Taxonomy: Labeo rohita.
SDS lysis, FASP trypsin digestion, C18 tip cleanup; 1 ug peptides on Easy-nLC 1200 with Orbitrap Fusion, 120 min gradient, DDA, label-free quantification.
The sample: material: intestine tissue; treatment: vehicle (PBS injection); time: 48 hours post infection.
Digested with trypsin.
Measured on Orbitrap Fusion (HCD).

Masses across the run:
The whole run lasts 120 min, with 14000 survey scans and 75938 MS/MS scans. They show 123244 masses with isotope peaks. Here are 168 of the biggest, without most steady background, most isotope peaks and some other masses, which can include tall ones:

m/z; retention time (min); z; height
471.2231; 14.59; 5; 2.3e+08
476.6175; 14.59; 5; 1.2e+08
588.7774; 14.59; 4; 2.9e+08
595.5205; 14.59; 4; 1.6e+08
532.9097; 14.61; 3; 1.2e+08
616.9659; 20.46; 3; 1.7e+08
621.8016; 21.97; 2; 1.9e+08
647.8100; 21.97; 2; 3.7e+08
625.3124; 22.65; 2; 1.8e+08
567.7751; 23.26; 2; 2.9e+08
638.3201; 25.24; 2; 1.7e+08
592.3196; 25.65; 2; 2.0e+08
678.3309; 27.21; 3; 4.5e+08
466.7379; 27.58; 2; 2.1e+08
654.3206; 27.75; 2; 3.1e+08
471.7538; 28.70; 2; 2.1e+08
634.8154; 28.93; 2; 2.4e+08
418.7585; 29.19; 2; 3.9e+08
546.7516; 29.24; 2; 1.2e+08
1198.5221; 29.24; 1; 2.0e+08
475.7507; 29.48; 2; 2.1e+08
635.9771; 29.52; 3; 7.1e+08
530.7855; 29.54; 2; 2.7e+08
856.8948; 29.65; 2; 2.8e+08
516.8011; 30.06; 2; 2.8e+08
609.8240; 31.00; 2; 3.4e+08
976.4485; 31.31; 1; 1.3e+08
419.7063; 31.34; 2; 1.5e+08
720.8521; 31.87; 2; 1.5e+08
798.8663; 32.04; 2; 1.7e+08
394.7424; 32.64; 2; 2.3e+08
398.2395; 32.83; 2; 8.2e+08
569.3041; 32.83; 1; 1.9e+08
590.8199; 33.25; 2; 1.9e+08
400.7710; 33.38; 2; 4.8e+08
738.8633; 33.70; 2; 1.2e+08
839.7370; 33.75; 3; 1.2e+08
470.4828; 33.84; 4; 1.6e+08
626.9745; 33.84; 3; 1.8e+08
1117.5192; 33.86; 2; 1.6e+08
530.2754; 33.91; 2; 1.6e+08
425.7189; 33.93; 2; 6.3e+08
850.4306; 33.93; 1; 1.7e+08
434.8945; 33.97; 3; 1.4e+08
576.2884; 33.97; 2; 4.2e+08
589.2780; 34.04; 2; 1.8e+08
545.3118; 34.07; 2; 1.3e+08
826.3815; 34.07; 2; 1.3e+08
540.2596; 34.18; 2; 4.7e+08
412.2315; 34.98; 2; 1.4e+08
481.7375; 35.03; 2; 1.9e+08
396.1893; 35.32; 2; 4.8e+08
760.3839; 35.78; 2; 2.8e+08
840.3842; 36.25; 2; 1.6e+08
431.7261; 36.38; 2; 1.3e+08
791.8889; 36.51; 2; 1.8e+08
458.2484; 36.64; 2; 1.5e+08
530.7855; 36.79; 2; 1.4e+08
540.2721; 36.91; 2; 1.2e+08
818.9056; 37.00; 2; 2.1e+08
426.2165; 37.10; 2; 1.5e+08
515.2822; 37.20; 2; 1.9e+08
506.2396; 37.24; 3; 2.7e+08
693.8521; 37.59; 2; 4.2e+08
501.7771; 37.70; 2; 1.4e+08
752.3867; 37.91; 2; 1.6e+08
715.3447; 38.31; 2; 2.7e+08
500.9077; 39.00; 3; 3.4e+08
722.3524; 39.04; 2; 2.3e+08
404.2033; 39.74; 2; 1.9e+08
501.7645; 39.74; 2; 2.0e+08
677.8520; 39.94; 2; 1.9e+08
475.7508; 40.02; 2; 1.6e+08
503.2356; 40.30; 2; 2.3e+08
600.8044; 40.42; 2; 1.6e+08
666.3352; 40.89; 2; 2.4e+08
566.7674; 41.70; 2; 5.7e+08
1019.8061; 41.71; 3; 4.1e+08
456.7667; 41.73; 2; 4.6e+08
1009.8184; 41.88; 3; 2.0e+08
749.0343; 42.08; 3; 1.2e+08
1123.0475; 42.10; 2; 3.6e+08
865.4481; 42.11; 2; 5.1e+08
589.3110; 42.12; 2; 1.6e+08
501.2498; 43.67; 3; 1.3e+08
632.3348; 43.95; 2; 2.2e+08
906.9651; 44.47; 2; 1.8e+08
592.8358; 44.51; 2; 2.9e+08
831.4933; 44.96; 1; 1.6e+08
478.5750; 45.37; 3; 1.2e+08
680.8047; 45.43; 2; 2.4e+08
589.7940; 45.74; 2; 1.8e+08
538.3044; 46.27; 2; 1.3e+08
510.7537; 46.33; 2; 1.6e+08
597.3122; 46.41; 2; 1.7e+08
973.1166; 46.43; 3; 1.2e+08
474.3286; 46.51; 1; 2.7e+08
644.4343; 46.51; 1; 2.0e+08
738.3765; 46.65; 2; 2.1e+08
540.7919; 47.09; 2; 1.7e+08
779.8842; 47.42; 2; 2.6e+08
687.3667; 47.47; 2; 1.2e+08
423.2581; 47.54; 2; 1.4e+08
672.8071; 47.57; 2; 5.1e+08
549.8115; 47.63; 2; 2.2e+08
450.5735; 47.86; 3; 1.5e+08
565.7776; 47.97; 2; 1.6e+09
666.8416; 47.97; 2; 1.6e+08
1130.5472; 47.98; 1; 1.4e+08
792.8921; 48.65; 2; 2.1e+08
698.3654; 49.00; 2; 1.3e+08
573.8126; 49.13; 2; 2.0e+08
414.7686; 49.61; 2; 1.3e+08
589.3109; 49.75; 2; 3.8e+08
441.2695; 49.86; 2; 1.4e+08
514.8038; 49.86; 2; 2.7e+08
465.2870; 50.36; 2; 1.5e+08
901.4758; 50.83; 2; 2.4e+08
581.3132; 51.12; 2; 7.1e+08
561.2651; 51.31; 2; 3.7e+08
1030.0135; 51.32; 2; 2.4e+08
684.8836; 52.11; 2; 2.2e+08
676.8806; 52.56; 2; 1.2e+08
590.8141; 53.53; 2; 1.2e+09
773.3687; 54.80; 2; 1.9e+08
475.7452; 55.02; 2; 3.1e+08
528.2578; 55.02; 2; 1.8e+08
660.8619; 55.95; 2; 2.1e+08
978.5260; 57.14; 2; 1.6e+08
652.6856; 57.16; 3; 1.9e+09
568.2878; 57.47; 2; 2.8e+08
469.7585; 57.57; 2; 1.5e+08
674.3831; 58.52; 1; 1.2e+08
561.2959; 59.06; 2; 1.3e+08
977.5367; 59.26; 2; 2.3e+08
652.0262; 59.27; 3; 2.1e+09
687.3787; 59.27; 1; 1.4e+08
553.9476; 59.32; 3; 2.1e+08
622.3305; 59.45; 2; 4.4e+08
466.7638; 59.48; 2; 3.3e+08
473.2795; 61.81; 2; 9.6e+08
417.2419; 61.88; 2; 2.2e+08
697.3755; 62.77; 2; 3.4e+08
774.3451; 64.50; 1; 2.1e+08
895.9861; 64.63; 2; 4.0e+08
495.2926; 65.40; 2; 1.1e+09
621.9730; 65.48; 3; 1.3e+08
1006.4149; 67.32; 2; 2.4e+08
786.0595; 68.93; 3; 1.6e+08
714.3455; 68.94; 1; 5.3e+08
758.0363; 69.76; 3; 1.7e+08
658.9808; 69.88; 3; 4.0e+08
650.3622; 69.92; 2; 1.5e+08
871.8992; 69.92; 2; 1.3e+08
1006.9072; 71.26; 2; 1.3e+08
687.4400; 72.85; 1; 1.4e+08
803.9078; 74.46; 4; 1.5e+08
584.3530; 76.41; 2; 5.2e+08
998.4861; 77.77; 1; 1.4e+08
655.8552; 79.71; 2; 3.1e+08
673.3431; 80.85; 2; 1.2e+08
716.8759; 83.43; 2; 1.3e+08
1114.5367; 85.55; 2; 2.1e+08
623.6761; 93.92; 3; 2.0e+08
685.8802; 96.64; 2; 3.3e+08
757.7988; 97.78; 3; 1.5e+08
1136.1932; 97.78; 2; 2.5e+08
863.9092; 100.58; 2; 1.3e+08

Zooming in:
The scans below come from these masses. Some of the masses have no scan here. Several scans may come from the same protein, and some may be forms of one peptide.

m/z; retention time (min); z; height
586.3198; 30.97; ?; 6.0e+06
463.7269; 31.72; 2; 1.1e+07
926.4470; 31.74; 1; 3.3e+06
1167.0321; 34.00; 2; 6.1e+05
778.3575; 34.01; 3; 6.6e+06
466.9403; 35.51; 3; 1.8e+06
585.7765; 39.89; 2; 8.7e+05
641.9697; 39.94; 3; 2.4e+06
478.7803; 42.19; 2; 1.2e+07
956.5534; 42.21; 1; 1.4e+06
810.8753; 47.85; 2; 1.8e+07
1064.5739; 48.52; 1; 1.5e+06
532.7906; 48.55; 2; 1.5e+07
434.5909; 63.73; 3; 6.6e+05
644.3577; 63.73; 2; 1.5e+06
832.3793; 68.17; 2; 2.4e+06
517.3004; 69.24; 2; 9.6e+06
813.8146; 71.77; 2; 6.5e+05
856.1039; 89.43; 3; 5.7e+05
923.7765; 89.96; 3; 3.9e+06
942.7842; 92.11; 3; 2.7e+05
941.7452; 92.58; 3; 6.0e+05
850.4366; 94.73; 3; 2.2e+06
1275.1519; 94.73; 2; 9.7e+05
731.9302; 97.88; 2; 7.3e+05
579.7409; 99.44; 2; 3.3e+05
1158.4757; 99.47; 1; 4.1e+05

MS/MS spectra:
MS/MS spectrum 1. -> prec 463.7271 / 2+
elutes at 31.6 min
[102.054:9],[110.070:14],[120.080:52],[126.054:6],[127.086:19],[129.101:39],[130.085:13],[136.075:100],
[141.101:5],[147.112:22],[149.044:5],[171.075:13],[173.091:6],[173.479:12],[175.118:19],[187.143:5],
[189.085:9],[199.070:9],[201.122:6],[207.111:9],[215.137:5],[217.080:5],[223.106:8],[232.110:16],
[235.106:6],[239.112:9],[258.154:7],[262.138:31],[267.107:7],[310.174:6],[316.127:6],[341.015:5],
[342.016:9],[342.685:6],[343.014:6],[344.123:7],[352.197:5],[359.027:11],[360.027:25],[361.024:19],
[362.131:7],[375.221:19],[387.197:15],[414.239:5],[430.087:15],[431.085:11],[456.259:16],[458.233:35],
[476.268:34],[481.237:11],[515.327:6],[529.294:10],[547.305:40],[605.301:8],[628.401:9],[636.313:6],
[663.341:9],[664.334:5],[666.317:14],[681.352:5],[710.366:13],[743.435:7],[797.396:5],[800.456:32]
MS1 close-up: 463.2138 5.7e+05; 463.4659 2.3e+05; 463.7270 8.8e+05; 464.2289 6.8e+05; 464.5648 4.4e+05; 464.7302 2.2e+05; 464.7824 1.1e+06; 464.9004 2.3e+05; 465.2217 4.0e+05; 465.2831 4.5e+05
Annotation: a1 at 102.054, y1-H2O at 129.101, y1-NH3 at 130.085, immonium Y at 136.075, y1 at 147.112, a2 at 189.085, b2-H2O at 199.070, b2 at 217.080, y2 at 262.138, b3-H2O at 362.131, y3 at 375.221, y4 at 476.268, y5-H2O at 529.294, y5 at 547.305, y6 at 710.366, y7 at 797.396
Best match: ESYATLDK
ID confidence: 0.99
From: Fibrinogen alpha chain (H4Q32_005523, A0ABQ8N0W6)

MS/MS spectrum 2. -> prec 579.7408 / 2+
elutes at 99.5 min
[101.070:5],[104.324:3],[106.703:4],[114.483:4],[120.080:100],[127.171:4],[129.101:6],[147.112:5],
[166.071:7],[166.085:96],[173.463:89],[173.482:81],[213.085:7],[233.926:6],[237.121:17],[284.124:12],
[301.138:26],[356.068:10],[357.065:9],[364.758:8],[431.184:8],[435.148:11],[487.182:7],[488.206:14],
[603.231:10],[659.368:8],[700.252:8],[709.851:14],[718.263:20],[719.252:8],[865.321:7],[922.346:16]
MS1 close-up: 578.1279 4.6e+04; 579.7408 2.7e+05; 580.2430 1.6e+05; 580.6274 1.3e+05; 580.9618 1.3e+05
Annotation: immonium F at 120.080, y1 at 166.085, b2 at 213.085, y2 at 237.121, b3 at 284.124, b4 at 431.184, FGDD internal at 435.148, b5 at 488.206, b6 at 603.231, b7-H2O at 700.252, b7 at 718.263, b8 at 865.321, b9 at 922.346
Best match: DPAFGDDFGAF
ID confidence: 0.99
From: Fibrinogen alpha chain (H4Q32_005523, A0ABQ8N0W6)

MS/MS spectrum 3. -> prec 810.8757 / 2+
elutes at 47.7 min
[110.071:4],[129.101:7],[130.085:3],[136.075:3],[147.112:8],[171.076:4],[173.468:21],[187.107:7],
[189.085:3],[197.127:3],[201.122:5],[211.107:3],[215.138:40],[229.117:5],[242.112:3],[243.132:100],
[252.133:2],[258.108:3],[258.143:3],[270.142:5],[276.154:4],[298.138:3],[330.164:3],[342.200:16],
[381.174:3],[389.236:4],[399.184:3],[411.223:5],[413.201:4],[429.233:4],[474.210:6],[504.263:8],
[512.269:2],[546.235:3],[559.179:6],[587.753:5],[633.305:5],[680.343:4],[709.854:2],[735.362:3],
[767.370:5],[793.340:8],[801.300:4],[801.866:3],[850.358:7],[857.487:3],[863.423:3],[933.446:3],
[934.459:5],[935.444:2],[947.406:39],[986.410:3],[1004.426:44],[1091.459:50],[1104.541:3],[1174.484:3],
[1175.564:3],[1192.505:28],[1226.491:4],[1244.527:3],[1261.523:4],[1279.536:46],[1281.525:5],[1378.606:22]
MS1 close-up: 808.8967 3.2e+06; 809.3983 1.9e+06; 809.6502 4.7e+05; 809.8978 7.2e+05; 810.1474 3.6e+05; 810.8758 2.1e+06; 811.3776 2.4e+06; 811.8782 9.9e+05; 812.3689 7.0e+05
Annotation: y1-H2O at 129.101, y1-NH3 at 130.085, y1 at 147.112, ST-H2O internal at 171.076, VS internal at 187.107, ST internal at 189.085, EV-CO internal at 201.122, EV-H2O internal at 211.107, a2 at 215.138, EV internal at 229.117, SGP internal at 242.112, b2 at 243.132, y2-H2O at 258.143, y2 at 276.154, b3 at 342.200, y3 at 389.236, b4-H2O at 411.223, b4 at 429.233, y8^2+ at 474.210, y4 at 504.263, b5-H2O at 512.269, y10^2+ at 546.235, PGC(cam)ED internal at 559.179, y11-H2O^2+ at 587.753, y5 at 633.305, y6 at 793.340, parent-H2O^2+ at 801.866, y7 at 850.358, y8 at 947.406, y9-H2O at 986.410, y9 at 1004.426, y10 at 1091.459, y11-H2O at 1174.484, y11 at 1192.505, y12-H2O at 1261.523, y12 at 1279.536, y13 at 1378.606
Best match: IEVSTSGPGC(cam)EDLEK
ID confidence: 0.99
From: Fibrinogen alpha chain (H4Q32_005523, A0ABQ8N0W6)

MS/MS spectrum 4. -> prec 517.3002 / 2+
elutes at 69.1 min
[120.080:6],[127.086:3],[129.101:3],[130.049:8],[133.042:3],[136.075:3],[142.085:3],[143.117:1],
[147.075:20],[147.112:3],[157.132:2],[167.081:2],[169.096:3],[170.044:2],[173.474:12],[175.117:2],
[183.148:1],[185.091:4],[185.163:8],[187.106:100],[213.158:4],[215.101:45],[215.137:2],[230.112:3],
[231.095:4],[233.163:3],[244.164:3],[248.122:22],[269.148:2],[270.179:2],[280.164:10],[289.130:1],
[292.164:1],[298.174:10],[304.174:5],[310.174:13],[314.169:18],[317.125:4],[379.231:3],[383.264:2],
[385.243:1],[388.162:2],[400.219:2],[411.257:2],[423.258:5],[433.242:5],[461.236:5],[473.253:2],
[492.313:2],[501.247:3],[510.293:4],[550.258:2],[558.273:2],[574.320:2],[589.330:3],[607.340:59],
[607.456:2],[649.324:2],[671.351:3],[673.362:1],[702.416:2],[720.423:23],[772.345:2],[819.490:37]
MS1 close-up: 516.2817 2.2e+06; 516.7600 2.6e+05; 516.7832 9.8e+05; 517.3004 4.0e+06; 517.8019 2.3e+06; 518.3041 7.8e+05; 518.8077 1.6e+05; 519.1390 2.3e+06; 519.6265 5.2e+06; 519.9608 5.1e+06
Annotation: y1-H2O at 129.101, immonium Y at 136.075, y1 at 147.112, PS-H2O internal at 167.081, PS internal at 185.091, VL-CO internal at 185.163, a2 at 187.106, VL internal at 213.158, b2 at 215.101, LPS-H2O internal at 280.164, y2-H2O at 292.164, LPS internal at 298.174, y5^2+ at 304.174, y2 at 310.174, b3 at 314.169, LPSI internal at 411.257, y3 at 423.258, PSIY internal at 461.236, y4 at 510.293, y5-H2O at 589.330, y5 at 607.340, y6-H2O at 702.416, y6 at 720.423, y7 at 819.490
Best match: DVVLPSIYK
ID confidence: 0.99
From: Fibrinogen alpha chain (H4Q32_005523, A0ABQ8N0W6)

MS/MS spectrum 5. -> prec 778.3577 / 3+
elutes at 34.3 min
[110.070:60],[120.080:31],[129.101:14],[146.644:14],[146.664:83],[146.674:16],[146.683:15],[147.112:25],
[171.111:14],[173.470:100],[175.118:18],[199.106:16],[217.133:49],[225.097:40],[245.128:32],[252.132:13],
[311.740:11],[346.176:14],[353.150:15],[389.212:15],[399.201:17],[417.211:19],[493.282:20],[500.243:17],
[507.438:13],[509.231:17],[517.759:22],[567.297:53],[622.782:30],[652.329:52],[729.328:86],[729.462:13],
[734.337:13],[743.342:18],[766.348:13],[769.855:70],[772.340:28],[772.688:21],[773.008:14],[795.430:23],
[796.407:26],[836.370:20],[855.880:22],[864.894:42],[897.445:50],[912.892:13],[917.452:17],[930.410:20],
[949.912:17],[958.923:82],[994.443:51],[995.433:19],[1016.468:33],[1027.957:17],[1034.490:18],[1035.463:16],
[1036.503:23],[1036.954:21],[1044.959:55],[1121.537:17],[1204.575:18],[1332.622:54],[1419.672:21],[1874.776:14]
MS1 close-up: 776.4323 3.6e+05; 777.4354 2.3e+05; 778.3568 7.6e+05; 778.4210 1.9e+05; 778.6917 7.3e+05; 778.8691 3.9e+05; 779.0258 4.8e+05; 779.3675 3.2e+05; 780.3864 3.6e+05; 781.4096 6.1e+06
Annotation: immonium H at 110.070, immonium F at 120.080, y1-H2O at 129.101, y1 at 147.112, a2 at 217.133, b2 at 245.128, b3 at 346.176, b4-H2O at 399.201, b4 at 417.211, y10^2+ at 517.759, y23^3+ at 729.328, y8 at 796.407, y18-H2O^2+ at 855.880, y18^2+ at 864.894, y9 at 897.445, y19^2+ at 930.410, y20-H2O^2+ at 949.912, y20^2+ at 958.923, y21^2+ at 994.443, y22^2+ at 1044.959, y11 at 1121.537, y12-H2O at 1204.575
Best match: FPTAGMGSTSSSTSHTSSSTSTVK
ID confidence: 0.90
From: Fibrinogen alpha chain (H4Q32_005523, A0ABQ8N0W6)

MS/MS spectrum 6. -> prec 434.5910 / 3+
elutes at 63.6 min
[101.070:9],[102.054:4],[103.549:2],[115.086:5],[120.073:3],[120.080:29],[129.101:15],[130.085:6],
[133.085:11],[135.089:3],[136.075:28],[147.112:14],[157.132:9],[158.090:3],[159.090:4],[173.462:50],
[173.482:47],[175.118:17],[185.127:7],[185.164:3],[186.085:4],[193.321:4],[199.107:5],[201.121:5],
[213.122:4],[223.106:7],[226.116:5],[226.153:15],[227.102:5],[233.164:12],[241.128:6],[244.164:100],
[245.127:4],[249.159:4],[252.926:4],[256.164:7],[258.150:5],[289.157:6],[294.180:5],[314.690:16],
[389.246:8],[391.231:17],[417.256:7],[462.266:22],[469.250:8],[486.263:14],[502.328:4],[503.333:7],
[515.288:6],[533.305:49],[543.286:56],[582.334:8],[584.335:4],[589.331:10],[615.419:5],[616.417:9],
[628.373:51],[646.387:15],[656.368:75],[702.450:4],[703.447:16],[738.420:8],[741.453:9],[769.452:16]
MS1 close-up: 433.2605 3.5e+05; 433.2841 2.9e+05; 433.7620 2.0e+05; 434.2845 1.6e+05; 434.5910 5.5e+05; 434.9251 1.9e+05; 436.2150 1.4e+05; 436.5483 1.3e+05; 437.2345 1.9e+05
Annotation: immonium E at 102.054, immonium F at 120.080, y1-H2O at 129.101, y1-NH3 at 130.085, y1 at 147.112, LA-CO internal at 157.132, LA internal at 185.127, y2-H2O at 226.153, b2-NH3 at 241.128, y2 at 244.164, FP internal at 245.127, LAA internal at 256.164, y3 at 391.231, y4 at 462.266, b4 at 486.263, a5 at 515.288, y5 at 533.305, b5 at 543.286, a6 at 628.373, y6 at 646.387, b6 at 656.368, a7 at 741.453, b7 at 769.452
Best match: TRVEGLLAAFPK
ID confidence: 0.99
From: Coatomer subunit delta (H4Q32_002953, A0ABQ8MPB8)

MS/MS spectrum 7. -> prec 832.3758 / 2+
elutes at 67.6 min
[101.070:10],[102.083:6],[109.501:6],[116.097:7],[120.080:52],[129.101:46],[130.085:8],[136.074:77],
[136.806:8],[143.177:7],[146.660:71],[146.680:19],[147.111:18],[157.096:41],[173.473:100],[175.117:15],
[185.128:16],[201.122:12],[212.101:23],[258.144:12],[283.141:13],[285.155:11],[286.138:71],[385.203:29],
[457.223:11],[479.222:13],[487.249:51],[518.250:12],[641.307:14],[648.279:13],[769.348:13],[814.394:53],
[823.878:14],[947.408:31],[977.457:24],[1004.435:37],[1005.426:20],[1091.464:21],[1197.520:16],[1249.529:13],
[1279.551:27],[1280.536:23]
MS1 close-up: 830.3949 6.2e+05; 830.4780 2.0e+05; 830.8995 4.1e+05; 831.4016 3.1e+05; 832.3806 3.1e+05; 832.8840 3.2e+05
Compared with scan 3, the neutral mass is about 43.00 Da heavier. Shared peaks include scan 3's y1, y8, y9, y10 and y12. Moved by the same mass: scan 3's b2 to 286.138, b3 to 385.203.
Annotation: a1 at 129.101, y1-NH3 at 130.085, y1 at 147.111, b1 at 157.096, GPG internal at 212.101, a2 at 258.144, b2 at 286.138, b3 at 385.203, y4-NH3 at 487.249, b8 at 814.394, parent-NH3^2+ at 823.878, y8 at 947.408, y9 at 1004.435, y10 at 1091.464, y12 at 1279.551
Best match: (carb)-IEVSTSGPGC(cam)EDLEK
ID confidence: 0.90
From: Fibrinogen alpha chain (H4Q32_005523, A0ABQ8N0W6)

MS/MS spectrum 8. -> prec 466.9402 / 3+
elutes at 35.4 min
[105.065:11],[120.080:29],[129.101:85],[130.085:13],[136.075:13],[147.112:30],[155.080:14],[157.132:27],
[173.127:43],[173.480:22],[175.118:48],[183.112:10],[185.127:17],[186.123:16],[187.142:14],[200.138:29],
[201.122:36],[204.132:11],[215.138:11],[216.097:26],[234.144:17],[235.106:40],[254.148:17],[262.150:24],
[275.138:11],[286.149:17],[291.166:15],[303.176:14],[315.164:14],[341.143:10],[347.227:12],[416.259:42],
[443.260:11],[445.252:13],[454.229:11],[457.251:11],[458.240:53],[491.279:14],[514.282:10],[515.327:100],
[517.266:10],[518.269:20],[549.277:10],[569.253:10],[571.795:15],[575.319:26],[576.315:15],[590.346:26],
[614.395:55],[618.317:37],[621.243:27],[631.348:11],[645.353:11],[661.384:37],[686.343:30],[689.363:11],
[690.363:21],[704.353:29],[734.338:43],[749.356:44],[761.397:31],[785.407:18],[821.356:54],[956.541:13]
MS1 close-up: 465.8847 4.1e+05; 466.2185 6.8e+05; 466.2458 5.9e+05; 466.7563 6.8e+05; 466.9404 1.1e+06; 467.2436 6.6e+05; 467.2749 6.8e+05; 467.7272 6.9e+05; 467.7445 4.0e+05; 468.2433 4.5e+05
Annotation: y1 at 175.118, b2 at 216.097, y2-NH3 at 286.149, y2 at 303.176, b3 at 315.164, y3 at 416.259, b4 at 443.260, y4 at 515.327, y5 at 614.395, b6 at 686.343, b7 at 785.407, y8 at 956.541
Best match: SQVKDQVVVIQR
ID confidence: 0.99
From: Fibrinogen alpha chain (H4Q32_005523, A0ABQ8N0W6)

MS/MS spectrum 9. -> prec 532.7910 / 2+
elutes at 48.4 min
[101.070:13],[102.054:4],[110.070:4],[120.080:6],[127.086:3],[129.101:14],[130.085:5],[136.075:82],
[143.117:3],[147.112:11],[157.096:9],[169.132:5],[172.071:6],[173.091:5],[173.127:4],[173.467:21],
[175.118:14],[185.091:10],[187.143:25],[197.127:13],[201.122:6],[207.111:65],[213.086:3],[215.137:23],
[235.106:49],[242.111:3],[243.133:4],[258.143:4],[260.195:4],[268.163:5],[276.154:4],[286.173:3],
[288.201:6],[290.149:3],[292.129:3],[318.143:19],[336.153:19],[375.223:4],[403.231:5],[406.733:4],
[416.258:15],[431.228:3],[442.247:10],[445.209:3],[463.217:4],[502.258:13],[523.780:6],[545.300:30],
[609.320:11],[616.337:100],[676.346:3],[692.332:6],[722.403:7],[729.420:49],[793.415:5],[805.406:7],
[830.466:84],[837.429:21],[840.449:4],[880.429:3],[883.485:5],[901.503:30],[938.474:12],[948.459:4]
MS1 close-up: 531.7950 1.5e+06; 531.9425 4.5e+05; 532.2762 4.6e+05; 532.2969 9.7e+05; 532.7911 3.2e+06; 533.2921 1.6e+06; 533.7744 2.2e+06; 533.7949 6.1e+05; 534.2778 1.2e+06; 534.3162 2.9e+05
Annotation: immonium Q at 101.070, immonium E at 102.054, immonium Y at 136.075, AT internal at 173.091, y1 at 175.118, TL-CO internal at 187.143, TL-H2O internal at 197.127, a2 at 207.111, TL internal at 215.137, b2 at 235.106, ATL-H2O internal at 268.163, ATL internal at 286.173, y2 at 288.201, b3-H2O at 318.143, b3 at 336.153, y7-H2O^2+ at 406.733, y3 at 416.258, b4-H2O at 431.228, y8-H2O^2+ at 442.247, b5-H2O at 502.258, parent-H2O^2+ at 523.780, y4 at 545.300, y5 at 616.337, y6 at 729.420, y7 at 830.466, y8-H2O at 883.485, y8 at 901.503
Best match: YATLAEQLR
ID confidence: 0.99
From: Fibrinogen alpha chain (H4Q32_005523, A0ABQ8N0W6)

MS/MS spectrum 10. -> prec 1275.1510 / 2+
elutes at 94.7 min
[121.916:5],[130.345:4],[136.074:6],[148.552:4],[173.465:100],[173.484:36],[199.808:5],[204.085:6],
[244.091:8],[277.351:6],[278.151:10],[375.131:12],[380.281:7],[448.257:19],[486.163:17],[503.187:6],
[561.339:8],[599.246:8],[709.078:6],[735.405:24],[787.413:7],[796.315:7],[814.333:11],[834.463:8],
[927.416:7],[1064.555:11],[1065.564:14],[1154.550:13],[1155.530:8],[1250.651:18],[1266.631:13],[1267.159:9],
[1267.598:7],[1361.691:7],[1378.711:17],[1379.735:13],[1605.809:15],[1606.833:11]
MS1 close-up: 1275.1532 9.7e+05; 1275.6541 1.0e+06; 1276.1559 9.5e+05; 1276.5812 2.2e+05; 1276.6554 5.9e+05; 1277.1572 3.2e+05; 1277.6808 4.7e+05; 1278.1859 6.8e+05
Annotation: DQ internal at 244.091, y2 at 278.151, b3 at 375.131, y4 at 448.257, b4-NH3 at 486.163, b4 at 503.187, y5 at 561.339, b5-NH3 at 599.246, y7 at 735.405, b7-NH3 at 814.333, y8 at 834.463, b8-NH3 at 927.416, y10 at 1064.555, y10 isotope at 1065.564, b10-NH3 at 1154.550, y12 at 1250.651, parent-NH3^2+ at 1266.631, y13-NH3 at 1361.691, y13 at 1378.711
Best match: QMDQLNTLNIQSVETVSSLGIMK
ID confidence: 0.90
From: Fibrinogen alpha chain (H4Q32_005523, A0ABQ8N0W6)

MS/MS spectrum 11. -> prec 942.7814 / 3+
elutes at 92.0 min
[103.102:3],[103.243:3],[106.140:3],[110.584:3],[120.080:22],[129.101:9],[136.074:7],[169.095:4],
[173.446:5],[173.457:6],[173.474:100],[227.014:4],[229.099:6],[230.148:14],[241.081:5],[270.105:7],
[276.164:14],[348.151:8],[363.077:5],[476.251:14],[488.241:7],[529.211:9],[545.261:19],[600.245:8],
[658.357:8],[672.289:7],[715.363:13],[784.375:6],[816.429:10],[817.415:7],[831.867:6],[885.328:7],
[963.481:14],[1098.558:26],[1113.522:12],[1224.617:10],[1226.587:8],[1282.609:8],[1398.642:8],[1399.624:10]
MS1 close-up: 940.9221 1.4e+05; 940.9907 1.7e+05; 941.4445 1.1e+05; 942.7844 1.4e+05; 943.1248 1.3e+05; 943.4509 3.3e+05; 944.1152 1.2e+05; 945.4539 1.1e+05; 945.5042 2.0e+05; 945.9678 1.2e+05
Annotation: immonium F at 120.080, GPD internal at 270.105, y2 at 276.164, y4 at 488.241, y5 at 545.261, y6 at 658.357, y7 at 715.363, y8 at 816.429, y9 at 963.481, b11 at 1113.522, y12 at 1224.617, b12 at 1226.587, b14 at 1398.642
Best match: SITSLGH(cam)GTSDLGDFGGGFFTGLGPDTR
ID confidence: 0.20
Not ruled out: (cam)-SITSLGHGTSDLGDFGGGFFTGLGPDTR (prob. 0.05)
The peaks do not settle the modification site.
From: Fibrinogen alpha chain (H4Q32_005523, A0ABQ8N0W6), if the peptide is right

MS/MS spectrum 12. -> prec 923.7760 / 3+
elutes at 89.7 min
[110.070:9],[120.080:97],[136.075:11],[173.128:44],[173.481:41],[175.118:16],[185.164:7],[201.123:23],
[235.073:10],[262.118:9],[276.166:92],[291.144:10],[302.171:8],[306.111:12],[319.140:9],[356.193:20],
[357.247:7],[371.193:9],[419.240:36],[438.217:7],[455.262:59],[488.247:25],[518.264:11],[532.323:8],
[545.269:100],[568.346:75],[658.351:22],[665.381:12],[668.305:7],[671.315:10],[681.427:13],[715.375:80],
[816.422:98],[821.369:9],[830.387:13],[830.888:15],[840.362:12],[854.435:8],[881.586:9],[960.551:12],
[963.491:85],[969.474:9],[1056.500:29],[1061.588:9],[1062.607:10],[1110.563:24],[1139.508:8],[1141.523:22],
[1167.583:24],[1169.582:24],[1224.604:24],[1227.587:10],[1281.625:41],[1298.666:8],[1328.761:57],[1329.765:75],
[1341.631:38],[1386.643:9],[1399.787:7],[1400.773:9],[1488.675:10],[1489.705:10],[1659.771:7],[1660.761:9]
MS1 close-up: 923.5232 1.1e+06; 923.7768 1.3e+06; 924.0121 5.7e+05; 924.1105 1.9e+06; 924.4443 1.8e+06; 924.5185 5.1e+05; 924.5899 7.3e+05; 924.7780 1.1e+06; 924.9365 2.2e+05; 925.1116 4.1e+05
Annotation: immonium H at 110.070, immonium F at 120.080, a2 at 173.128, y1 at 175.118, b2 at 201.123, FGG internal at 262.118, y2 at 276.166, b3 at 302.171, FGGG internal at 319.140, b4-H2O at 371.193, y4 at 488.247, y5 at 545.269, y6 at 658.351, b14^2+ at 671.315, y7 at 715.375, y8 at 816.422, b18^2+ at 830.387, b18^2+ isotope at 830.888, b9 at 854.435, y9 at 963.491, b11 at 1056.500, y10 at 1110.563, y11 at 1167.583, b12 at 1169.582, y12 at 1224.604, y13 at 1281.625, b14 at 1341.631, b18 at 1659.771, b18 isotope at 1660.761
Best match: SITSLGHGTSDLGDFGGGFFTGLGPDTR
ID confidence: 0.99
From: Fibrinogen alpha chain (H4Q32_005523, A0ABQ8N0W6)

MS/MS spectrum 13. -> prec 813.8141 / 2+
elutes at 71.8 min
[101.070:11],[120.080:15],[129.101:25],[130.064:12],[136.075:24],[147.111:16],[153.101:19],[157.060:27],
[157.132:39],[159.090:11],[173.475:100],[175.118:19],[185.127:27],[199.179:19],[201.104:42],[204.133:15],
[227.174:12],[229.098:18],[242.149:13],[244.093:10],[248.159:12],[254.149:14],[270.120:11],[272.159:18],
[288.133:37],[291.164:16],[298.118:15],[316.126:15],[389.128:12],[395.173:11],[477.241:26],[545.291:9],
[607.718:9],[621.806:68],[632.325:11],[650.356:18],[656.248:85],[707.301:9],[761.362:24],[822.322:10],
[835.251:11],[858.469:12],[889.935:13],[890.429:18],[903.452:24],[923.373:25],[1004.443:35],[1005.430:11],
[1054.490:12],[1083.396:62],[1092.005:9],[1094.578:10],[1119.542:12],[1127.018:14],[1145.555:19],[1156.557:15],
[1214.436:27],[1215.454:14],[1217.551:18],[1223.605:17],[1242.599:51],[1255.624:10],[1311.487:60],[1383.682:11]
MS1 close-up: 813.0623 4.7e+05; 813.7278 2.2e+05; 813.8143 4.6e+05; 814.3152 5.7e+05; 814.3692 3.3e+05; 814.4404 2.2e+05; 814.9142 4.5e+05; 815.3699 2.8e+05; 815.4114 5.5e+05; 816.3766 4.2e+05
Annotation: y1-H2O at 129.101, y1 at 147.111, immonium W at 159.090, a2 at 288.133, y3 at 291.164, b2-H2O at 298.118, b2 at 316.126, PMC(cam) internal at 389.128, b3-H2O at 395.173, y4 at 477.241, y10^2+ at 607.718, y11^2+ at 656.248, y6 at 707.301, y7 at 822.322, y8 at 923.373, y9 at 1083.396, y10 at 1214.436, y11 at 1311.487
Best match: EWPMC(cam)TDDDWGSK
ID confidence: 0.99
From: Fibrinogen alpha chain (H4Q32_005523, A0ABQ8N0W6)

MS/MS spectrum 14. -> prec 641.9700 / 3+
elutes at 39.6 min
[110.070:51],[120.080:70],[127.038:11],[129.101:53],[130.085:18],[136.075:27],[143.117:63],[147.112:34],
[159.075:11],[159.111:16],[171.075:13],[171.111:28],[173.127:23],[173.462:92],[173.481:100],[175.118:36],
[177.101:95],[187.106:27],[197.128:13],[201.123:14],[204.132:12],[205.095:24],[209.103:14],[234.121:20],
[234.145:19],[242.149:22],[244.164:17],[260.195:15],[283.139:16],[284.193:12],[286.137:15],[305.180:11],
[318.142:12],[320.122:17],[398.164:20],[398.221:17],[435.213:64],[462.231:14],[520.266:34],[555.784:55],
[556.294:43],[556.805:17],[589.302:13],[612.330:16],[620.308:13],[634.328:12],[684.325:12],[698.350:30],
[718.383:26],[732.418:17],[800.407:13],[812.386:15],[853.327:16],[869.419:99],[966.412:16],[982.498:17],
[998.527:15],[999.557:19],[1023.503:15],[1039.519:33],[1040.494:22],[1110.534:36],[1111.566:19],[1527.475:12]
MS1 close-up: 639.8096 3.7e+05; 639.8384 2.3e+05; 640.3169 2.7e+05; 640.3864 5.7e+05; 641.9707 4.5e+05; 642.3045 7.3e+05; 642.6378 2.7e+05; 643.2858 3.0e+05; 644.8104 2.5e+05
Annotation: none
Best match: no reliable match

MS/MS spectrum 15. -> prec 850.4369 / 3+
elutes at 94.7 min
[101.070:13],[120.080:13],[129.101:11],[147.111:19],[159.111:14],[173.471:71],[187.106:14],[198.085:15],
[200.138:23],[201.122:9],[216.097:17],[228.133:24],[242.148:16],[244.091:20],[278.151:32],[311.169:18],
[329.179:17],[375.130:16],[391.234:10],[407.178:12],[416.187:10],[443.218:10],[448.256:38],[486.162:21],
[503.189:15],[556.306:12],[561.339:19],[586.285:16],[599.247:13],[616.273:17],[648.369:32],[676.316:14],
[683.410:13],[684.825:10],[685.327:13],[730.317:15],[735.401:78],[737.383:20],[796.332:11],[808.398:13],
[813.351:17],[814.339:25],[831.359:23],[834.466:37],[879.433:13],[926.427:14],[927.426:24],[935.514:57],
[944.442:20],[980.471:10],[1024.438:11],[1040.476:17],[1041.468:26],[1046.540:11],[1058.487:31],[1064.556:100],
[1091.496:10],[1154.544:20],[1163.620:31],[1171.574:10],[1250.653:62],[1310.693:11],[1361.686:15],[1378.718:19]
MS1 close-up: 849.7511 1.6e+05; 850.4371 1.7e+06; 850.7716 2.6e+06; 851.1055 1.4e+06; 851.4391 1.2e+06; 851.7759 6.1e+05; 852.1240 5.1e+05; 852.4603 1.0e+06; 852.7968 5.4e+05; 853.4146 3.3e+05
The same neutral mass as scan 10, in a different charge state and at about the same time. Recurring here: scan 10's y2, y4, y5, y7, y8, y10, y12 and y13.
Annotation: a1 at 101.070, y1-H2O at 129.101, y1 at 147.111, SV-CO internal at 159.111, SV internal at 187.106, NT-H2O internal at 198.085, LN-CO internal at 200.138, TV internal at 201.122, NT internal at 216.097, LN internal at 228.133, QL internal at 242.148, DQ internal at 244.091, y2 at 278.151, LNT-H2O internal at 311.169, LNT internal at 329.179, b3 at 375.130, y3 at 391.234, NTLN internal at 443.218, y4 at 448.256, b4-NH3 at 486.162, b4 at 503.189, y5 at 561.339, b5-NH3 at 599.247, b5 at 616.273, y6 at 648.369, b6 at 730.317, y7 at 735.401, b7-H2O at 813.351, b7-NH3 at 814.339, b7 at 831.359, y8 at 834.466, b8-H2O at 926.427, y9 at 935.514, b8 at 944.442, b9-H2O at 1040.476, b9-NH3 at 1041.468, y10-H2O at 1046.540, b9 at 1058.487, y10 at 1064.556, b10-NH3 at 1154.544, y11 at 1163.620, b10 at 1171.574, y12 at 1250.653, y13-NH3 at 1361.686, y13 at 1378.718
Best match: QMDQLNTLNIQSVETVSSLGIMK
ID confidence: 0.99
From: Fibrinogen alpha chain (H4Q32_005523, A0ABQ8N0W6)

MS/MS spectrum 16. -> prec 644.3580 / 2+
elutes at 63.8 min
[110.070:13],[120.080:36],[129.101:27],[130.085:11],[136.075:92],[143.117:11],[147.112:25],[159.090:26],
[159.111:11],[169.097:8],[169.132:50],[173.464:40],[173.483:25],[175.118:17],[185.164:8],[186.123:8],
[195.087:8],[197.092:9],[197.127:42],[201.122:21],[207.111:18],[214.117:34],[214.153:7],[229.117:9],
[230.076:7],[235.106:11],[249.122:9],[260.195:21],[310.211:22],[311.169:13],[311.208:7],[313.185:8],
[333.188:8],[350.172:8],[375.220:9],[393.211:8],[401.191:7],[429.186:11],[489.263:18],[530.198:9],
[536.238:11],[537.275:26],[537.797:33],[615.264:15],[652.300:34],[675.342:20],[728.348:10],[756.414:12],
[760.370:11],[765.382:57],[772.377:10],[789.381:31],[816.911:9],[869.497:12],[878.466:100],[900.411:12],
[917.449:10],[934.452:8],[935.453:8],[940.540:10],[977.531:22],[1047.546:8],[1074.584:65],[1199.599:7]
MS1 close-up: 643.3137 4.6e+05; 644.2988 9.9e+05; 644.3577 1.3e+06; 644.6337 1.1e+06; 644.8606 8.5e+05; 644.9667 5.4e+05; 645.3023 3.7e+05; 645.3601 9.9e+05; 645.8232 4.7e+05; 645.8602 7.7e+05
Annotation: immonium Y at 136.075, PV-CO internal at 169.132, y1 at 175.118, a2 at 186.123, b2-NH3 at 197.092, PV internal at 197.127, LD-CO internal at 201.122, b2 at 214.117, LD internal at 229.117, PVL internal at 310.211, b3 at 311.169, b4-NH3 at 393.211, y4 at 537.275, y9^2+ at 537.797, y5 at 652.300, y6 at 765.382, y7 at 878.466, y8 at 977.531, y9 at 1074.584
Best match: VNPVLLDYAQR
ID confidence: 0.99
From: Small membrane A-kinase anchor protein (ROHU_017056, A0A498NHQ5)
Apparently also in the isolation window: YAGHWLGDNGANWNDIK (3+, m/z 644.30): y1 at 147.112, b2 at 235.106, y2 at 260.195, y3 at 375.220, b4 at 429.186, y4 at 489.263, b5 at 615.264, y5 at 675.342, b6 at 728.348, y6 at 789.381

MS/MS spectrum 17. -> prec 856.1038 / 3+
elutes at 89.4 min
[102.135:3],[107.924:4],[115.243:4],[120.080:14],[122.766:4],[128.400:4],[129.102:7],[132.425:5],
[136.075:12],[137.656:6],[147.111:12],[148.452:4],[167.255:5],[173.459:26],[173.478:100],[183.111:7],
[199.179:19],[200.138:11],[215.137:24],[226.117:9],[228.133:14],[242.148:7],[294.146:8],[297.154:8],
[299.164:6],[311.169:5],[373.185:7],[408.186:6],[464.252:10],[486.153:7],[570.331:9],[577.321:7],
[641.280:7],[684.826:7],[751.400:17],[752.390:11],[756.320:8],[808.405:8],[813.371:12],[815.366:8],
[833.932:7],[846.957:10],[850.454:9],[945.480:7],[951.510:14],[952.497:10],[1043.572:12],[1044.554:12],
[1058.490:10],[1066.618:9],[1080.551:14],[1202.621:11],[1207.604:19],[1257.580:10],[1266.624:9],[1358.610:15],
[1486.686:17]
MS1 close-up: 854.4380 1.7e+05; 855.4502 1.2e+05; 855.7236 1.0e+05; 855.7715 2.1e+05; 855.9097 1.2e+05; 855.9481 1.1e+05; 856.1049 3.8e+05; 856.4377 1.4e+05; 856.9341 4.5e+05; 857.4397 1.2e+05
Annotation: y1-H2O at 129.102, y1 at 147.111, y2 at 294.146, y4 at 464.252, b4-NH3 at 486.153, y7 at 751.400, y8 at 850.454, y9 at 951.510, b9 at 1058.490, y10 at 1080.551
Best match: QMDQLNTLNIQSVETVSSLGIM(ox)K picked at isotope +1
ID confidence: 0.90
From: Fibrinogen alpha chain (H4Q32_005523, A0ABQ8N0W6)

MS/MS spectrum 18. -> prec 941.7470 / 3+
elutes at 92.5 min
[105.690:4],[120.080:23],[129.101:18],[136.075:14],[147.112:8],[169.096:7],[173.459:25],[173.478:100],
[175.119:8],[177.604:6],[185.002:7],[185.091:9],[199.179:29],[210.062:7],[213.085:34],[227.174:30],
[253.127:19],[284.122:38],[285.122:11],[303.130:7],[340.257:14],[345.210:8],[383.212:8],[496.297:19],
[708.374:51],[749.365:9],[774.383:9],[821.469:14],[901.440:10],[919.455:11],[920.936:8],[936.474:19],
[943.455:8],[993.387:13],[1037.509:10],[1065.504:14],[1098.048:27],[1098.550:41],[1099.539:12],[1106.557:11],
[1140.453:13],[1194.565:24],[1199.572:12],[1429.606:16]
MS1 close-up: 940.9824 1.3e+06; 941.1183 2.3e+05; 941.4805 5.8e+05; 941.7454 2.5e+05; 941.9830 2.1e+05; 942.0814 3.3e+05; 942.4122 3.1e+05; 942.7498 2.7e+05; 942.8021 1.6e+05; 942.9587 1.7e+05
Annotation: immonium F at 120.080, y1 at 175.119, a2 at 185.091, b2 at 213.085, b3 at 284.122, y3 at 383.212, y4 at 496.297, y6 at 708.374, y8-NH3 at 919.455, y8 at 936.474, b10 at 993.387, b11 at 1140.453, y10 at 1194.565
Best match: DPAFGDDFGAFM(ox)AGDVEEDLPDIHAR
ID confidence: 0.90
From: Fibrinogen alpha chain (H4Q32_005523, A0ABQ8N0W6)

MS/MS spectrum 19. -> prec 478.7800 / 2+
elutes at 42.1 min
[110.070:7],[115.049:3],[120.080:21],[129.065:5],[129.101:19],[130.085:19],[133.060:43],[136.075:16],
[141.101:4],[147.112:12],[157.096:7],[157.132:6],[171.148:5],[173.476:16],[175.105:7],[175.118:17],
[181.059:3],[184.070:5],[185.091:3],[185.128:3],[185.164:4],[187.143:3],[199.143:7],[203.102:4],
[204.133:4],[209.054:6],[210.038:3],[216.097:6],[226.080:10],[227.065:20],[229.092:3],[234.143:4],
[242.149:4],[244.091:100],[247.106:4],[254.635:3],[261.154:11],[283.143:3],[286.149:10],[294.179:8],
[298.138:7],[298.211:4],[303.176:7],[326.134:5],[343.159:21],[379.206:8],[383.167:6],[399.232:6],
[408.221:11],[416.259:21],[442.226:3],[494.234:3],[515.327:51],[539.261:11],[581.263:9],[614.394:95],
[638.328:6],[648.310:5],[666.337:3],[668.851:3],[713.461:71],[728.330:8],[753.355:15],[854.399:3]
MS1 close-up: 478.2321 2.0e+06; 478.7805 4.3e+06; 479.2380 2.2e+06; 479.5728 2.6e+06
Compared with scan 8, this peptide measures about 442.25 Da lighter. Recurring here: that scan's y1, y2, y3, y4 and y5. Shifted by that mass: scan 8's b6 to 244.091 (b2 here), b7 to 343.159 (b3 here).
Annotation: VV-CO internal at 171.148, y1 at 175.118, VV internal at 199.143, a2 at 216.097, b2-H2O at 226.080, b2-NH3 at 227.065, IQ internal at 242.149, b2 at 244.091, y2-NH3 at 286.149, VVV internal at 298.211, y2 at 303.176, b3-NH3 at 326.134, b3 at 343.159, y3-NH3 at 399.232, y3 at 416.259, b4 at 442.226, y4 at 515.327, y5 at 614.394, y6 at 713.461
Best match: DQVVVIQR
ID confidence: 0.99
From: Fibrinogen alpha chain (H4Q32_005523, A0ABQ8N0W6)
Apparently also in the isolation window: TTDVMFGGK (2+, m/z 478.23): y1 at 147.112, b2 at 203.102, y2 at 204.133, y3 at 261.154, y4 at 408.221, y5 at 539.261, y6 at 638.328, y7 at 753.355, y8 at 854.399

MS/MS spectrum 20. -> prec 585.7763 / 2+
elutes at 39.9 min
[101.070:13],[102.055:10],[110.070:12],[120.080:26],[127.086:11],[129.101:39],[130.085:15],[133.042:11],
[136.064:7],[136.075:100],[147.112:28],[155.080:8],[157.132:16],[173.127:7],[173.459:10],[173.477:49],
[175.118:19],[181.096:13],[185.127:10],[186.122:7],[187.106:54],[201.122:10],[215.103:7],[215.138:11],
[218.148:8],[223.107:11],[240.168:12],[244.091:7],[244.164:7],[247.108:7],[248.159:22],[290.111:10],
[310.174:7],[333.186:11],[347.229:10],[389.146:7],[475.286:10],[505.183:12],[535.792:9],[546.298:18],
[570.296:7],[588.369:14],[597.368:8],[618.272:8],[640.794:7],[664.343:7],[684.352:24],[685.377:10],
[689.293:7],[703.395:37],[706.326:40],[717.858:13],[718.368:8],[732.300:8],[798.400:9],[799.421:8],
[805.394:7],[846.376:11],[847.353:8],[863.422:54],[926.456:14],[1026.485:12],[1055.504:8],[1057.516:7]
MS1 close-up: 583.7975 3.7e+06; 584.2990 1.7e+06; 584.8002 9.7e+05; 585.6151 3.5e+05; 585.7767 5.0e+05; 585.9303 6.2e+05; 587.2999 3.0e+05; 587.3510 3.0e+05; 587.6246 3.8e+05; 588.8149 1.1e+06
Annotation: immonium Q at 101.070, y1-H2O at 129.101, y1-NH3 at 130.085, immonium C(cam) at 133.042, immonium Y at 136.075, y1 at 147.112, y2 at 248.159, b3-H2O at 290.111, y3 at 347.229, C(cam)DI internal at 389.146, y4 at 475.286, y5 at 588.369, y6-H2O at 685.377, y6 at 703.395, y7 at 863.422, y8 at 1026.485
Best match: GSYC(cam)DIQVTK
ID confidence: 0.99
From: Coatomer subunit delta (H4Q32_002953, A0ABQ8MPB8)

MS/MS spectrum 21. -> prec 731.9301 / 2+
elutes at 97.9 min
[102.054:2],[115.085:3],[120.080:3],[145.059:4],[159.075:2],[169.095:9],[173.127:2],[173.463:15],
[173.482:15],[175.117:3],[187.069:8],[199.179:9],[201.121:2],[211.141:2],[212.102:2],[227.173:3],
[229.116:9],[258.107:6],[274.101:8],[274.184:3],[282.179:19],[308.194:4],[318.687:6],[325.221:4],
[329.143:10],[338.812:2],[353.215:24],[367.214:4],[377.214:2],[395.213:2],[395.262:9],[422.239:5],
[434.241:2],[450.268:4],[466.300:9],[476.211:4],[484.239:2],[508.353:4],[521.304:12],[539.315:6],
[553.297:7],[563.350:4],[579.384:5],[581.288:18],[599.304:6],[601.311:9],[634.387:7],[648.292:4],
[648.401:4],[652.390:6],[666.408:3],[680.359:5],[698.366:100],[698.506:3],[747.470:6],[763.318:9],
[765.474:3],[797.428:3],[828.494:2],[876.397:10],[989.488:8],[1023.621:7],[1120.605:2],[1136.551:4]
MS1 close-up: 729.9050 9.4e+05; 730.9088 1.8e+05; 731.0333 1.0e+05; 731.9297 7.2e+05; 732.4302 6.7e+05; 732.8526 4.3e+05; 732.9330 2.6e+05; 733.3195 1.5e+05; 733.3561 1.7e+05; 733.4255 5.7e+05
Annotation: immonium E at 102.054, a2 at 199.179, b2 at 227.173, y2-H2O at 229.116, SGE internal at 274.101, LPA internal at 282.179, PPL internal at 308.194, PALA internal at 353.215, b4 at 395.262, PLSGE internal at 484.239, b5 at 508.353, PALASV internal at 539.315, b6 at 579.384, PPLSGE internal at 581.288, y6 at 601.311, b7-H2O at 648.401, b7 at 666.408, y7-H2O at 680.359, y7 at 698.366, b8-H2O at 747.470, b8 at 765.474, y8 at 797.428
Best match: LLPALASVPPLSGEV
ID confidence: 0.99
From: N-acyl-aliphatic-L-amino acid amidohydrolase (ROHU_006113, A0A498N1Q7)

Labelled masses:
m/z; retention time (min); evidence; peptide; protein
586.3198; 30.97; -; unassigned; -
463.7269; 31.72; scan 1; ESYATLDK; Fibrinogen alpha chain (A0ABQ8N0W6)
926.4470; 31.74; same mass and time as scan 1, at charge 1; ESYATLDK; Fibrinogen alpha chain (A0ABQ8N0W6)
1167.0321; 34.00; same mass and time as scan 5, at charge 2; FPTAGMGSTSSSTSHTSSSTSTVK; Fibrinogen alpha chain (A0ABQ8N0W6)
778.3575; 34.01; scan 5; FPTAGMGSTSSSTSHTSSSTSTVK; Fibrinogen alpha chain (A0ABQ8N0W6)
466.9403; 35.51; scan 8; SQVKDQVVVIQR; Fibrinogen alpha chain (A0ABQ8N0W6)
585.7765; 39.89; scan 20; GSYC(cam)DIQVTK; Coatomer subunit delta (A0ABQ8MPB8)
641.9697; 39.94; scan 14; unassigned; -
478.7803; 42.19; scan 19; DQVVVIQR; Fibrinogen alpha chain (A0ABQ8N0W6)
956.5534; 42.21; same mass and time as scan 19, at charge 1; DQVVVIQR; Fibrinogen alpha chain (A0ABQ8N0W6)
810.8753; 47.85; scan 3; IEVSTSGPGC(cam)EDLEK; Fibrinogen alpha chain (A0ABQ8N0W6)
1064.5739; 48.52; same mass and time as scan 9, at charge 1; YATLAEQLR; Fibrinogen alpha chain (A0ABQ8N0W6)
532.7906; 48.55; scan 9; YATLAEQLR; Fibrinogen alpha chain (A0ABQ8N0W6)
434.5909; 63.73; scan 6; TRVEGLLAAFPK; Coatomer subunit delta (A0ABQ8MPB8)
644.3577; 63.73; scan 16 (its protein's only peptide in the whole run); VNPVLLDYAQR; Small membrane A-kinase anchor protein (A0A498NHQ5) (rests on one peptide)
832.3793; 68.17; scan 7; (carb)-IEVSTSGPGC(cam)EDLEK; Fibrinogen alpha chain (A0ABQ8N0W6)
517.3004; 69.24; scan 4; DVVLPSIYK; Fibrinogen alpha chain (A0ABQ8N0W6)
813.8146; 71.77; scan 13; EWPMC(cam)TDDDWGSK; Fibrinogen alpha chain (A0ABQ8N0W6)
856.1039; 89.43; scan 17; QMDQLNTLNIQSVETVSSLGIM(ox)K picked at isotope +1; Fibrinogen alpha chain (A0ABQ8N0W6)
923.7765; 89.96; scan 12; SITSLGHGTSDLGDFGGGFFTGLGPDTR; Fibrinogen alpha chain (A0ABQ8N0W6)
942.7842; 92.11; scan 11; SITSLGH(cam)GTSDLGDFGGGFFTGLGPDTR (only a guess); Fibrinogen alpha chain (A0ABQ8N0W6), if the peptide is right
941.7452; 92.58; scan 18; DPAFGDDFGAFM(ox)AGDVEEDLPDIHAR; Fibrinogen alpha chain (A0ABQ8N0W6)
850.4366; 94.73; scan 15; QMDQLNTLNIQSVETVSSLGIMK; Fibrinogen alpha chain (A0ABQ8N0W6)
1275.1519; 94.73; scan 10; QMDQLNTLNIQSVETVSSLGIMK; Fibrinogen alpha chain (A0ABQ8N0W6)
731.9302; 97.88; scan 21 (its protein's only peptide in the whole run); LLPALASVPPLSGEV; N-acyl-aliphatic-L-amino acid amidohydrolase (A0A498N1Q7) (rests on one peptide)
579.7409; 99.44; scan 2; DPAFGDDFGAF; Fibrinogen alpha chain (A0ABQ8N0W6)
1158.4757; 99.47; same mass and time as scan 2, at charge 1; DPAFGDDFGAF; Fibrinogen alpha chain (A0ABQ8N0W6)

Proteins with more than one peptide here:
- Scans 1, 2, 3, 4, 5, 7, 8, 9, 10, 12, 13, 15, 17, 18 and 19: 12 peptides of Fibrinogen alpha chain (H4Q32_005523, A0ABQ8N0W6). These scans cover residues 46-58, 122-130, 152-163, 190-220, 226-234, 273-296, 317-331, 365-392 and 426-451 of its 898 residues. Scan 11 may belong here too.
- Scans 6 and 20: 2 peptides of Coatomer subunit delta (H4Q32_002953, A0ABQ8MPB8). These scans cover residues 39-50 and 486-495 of its 521 residues.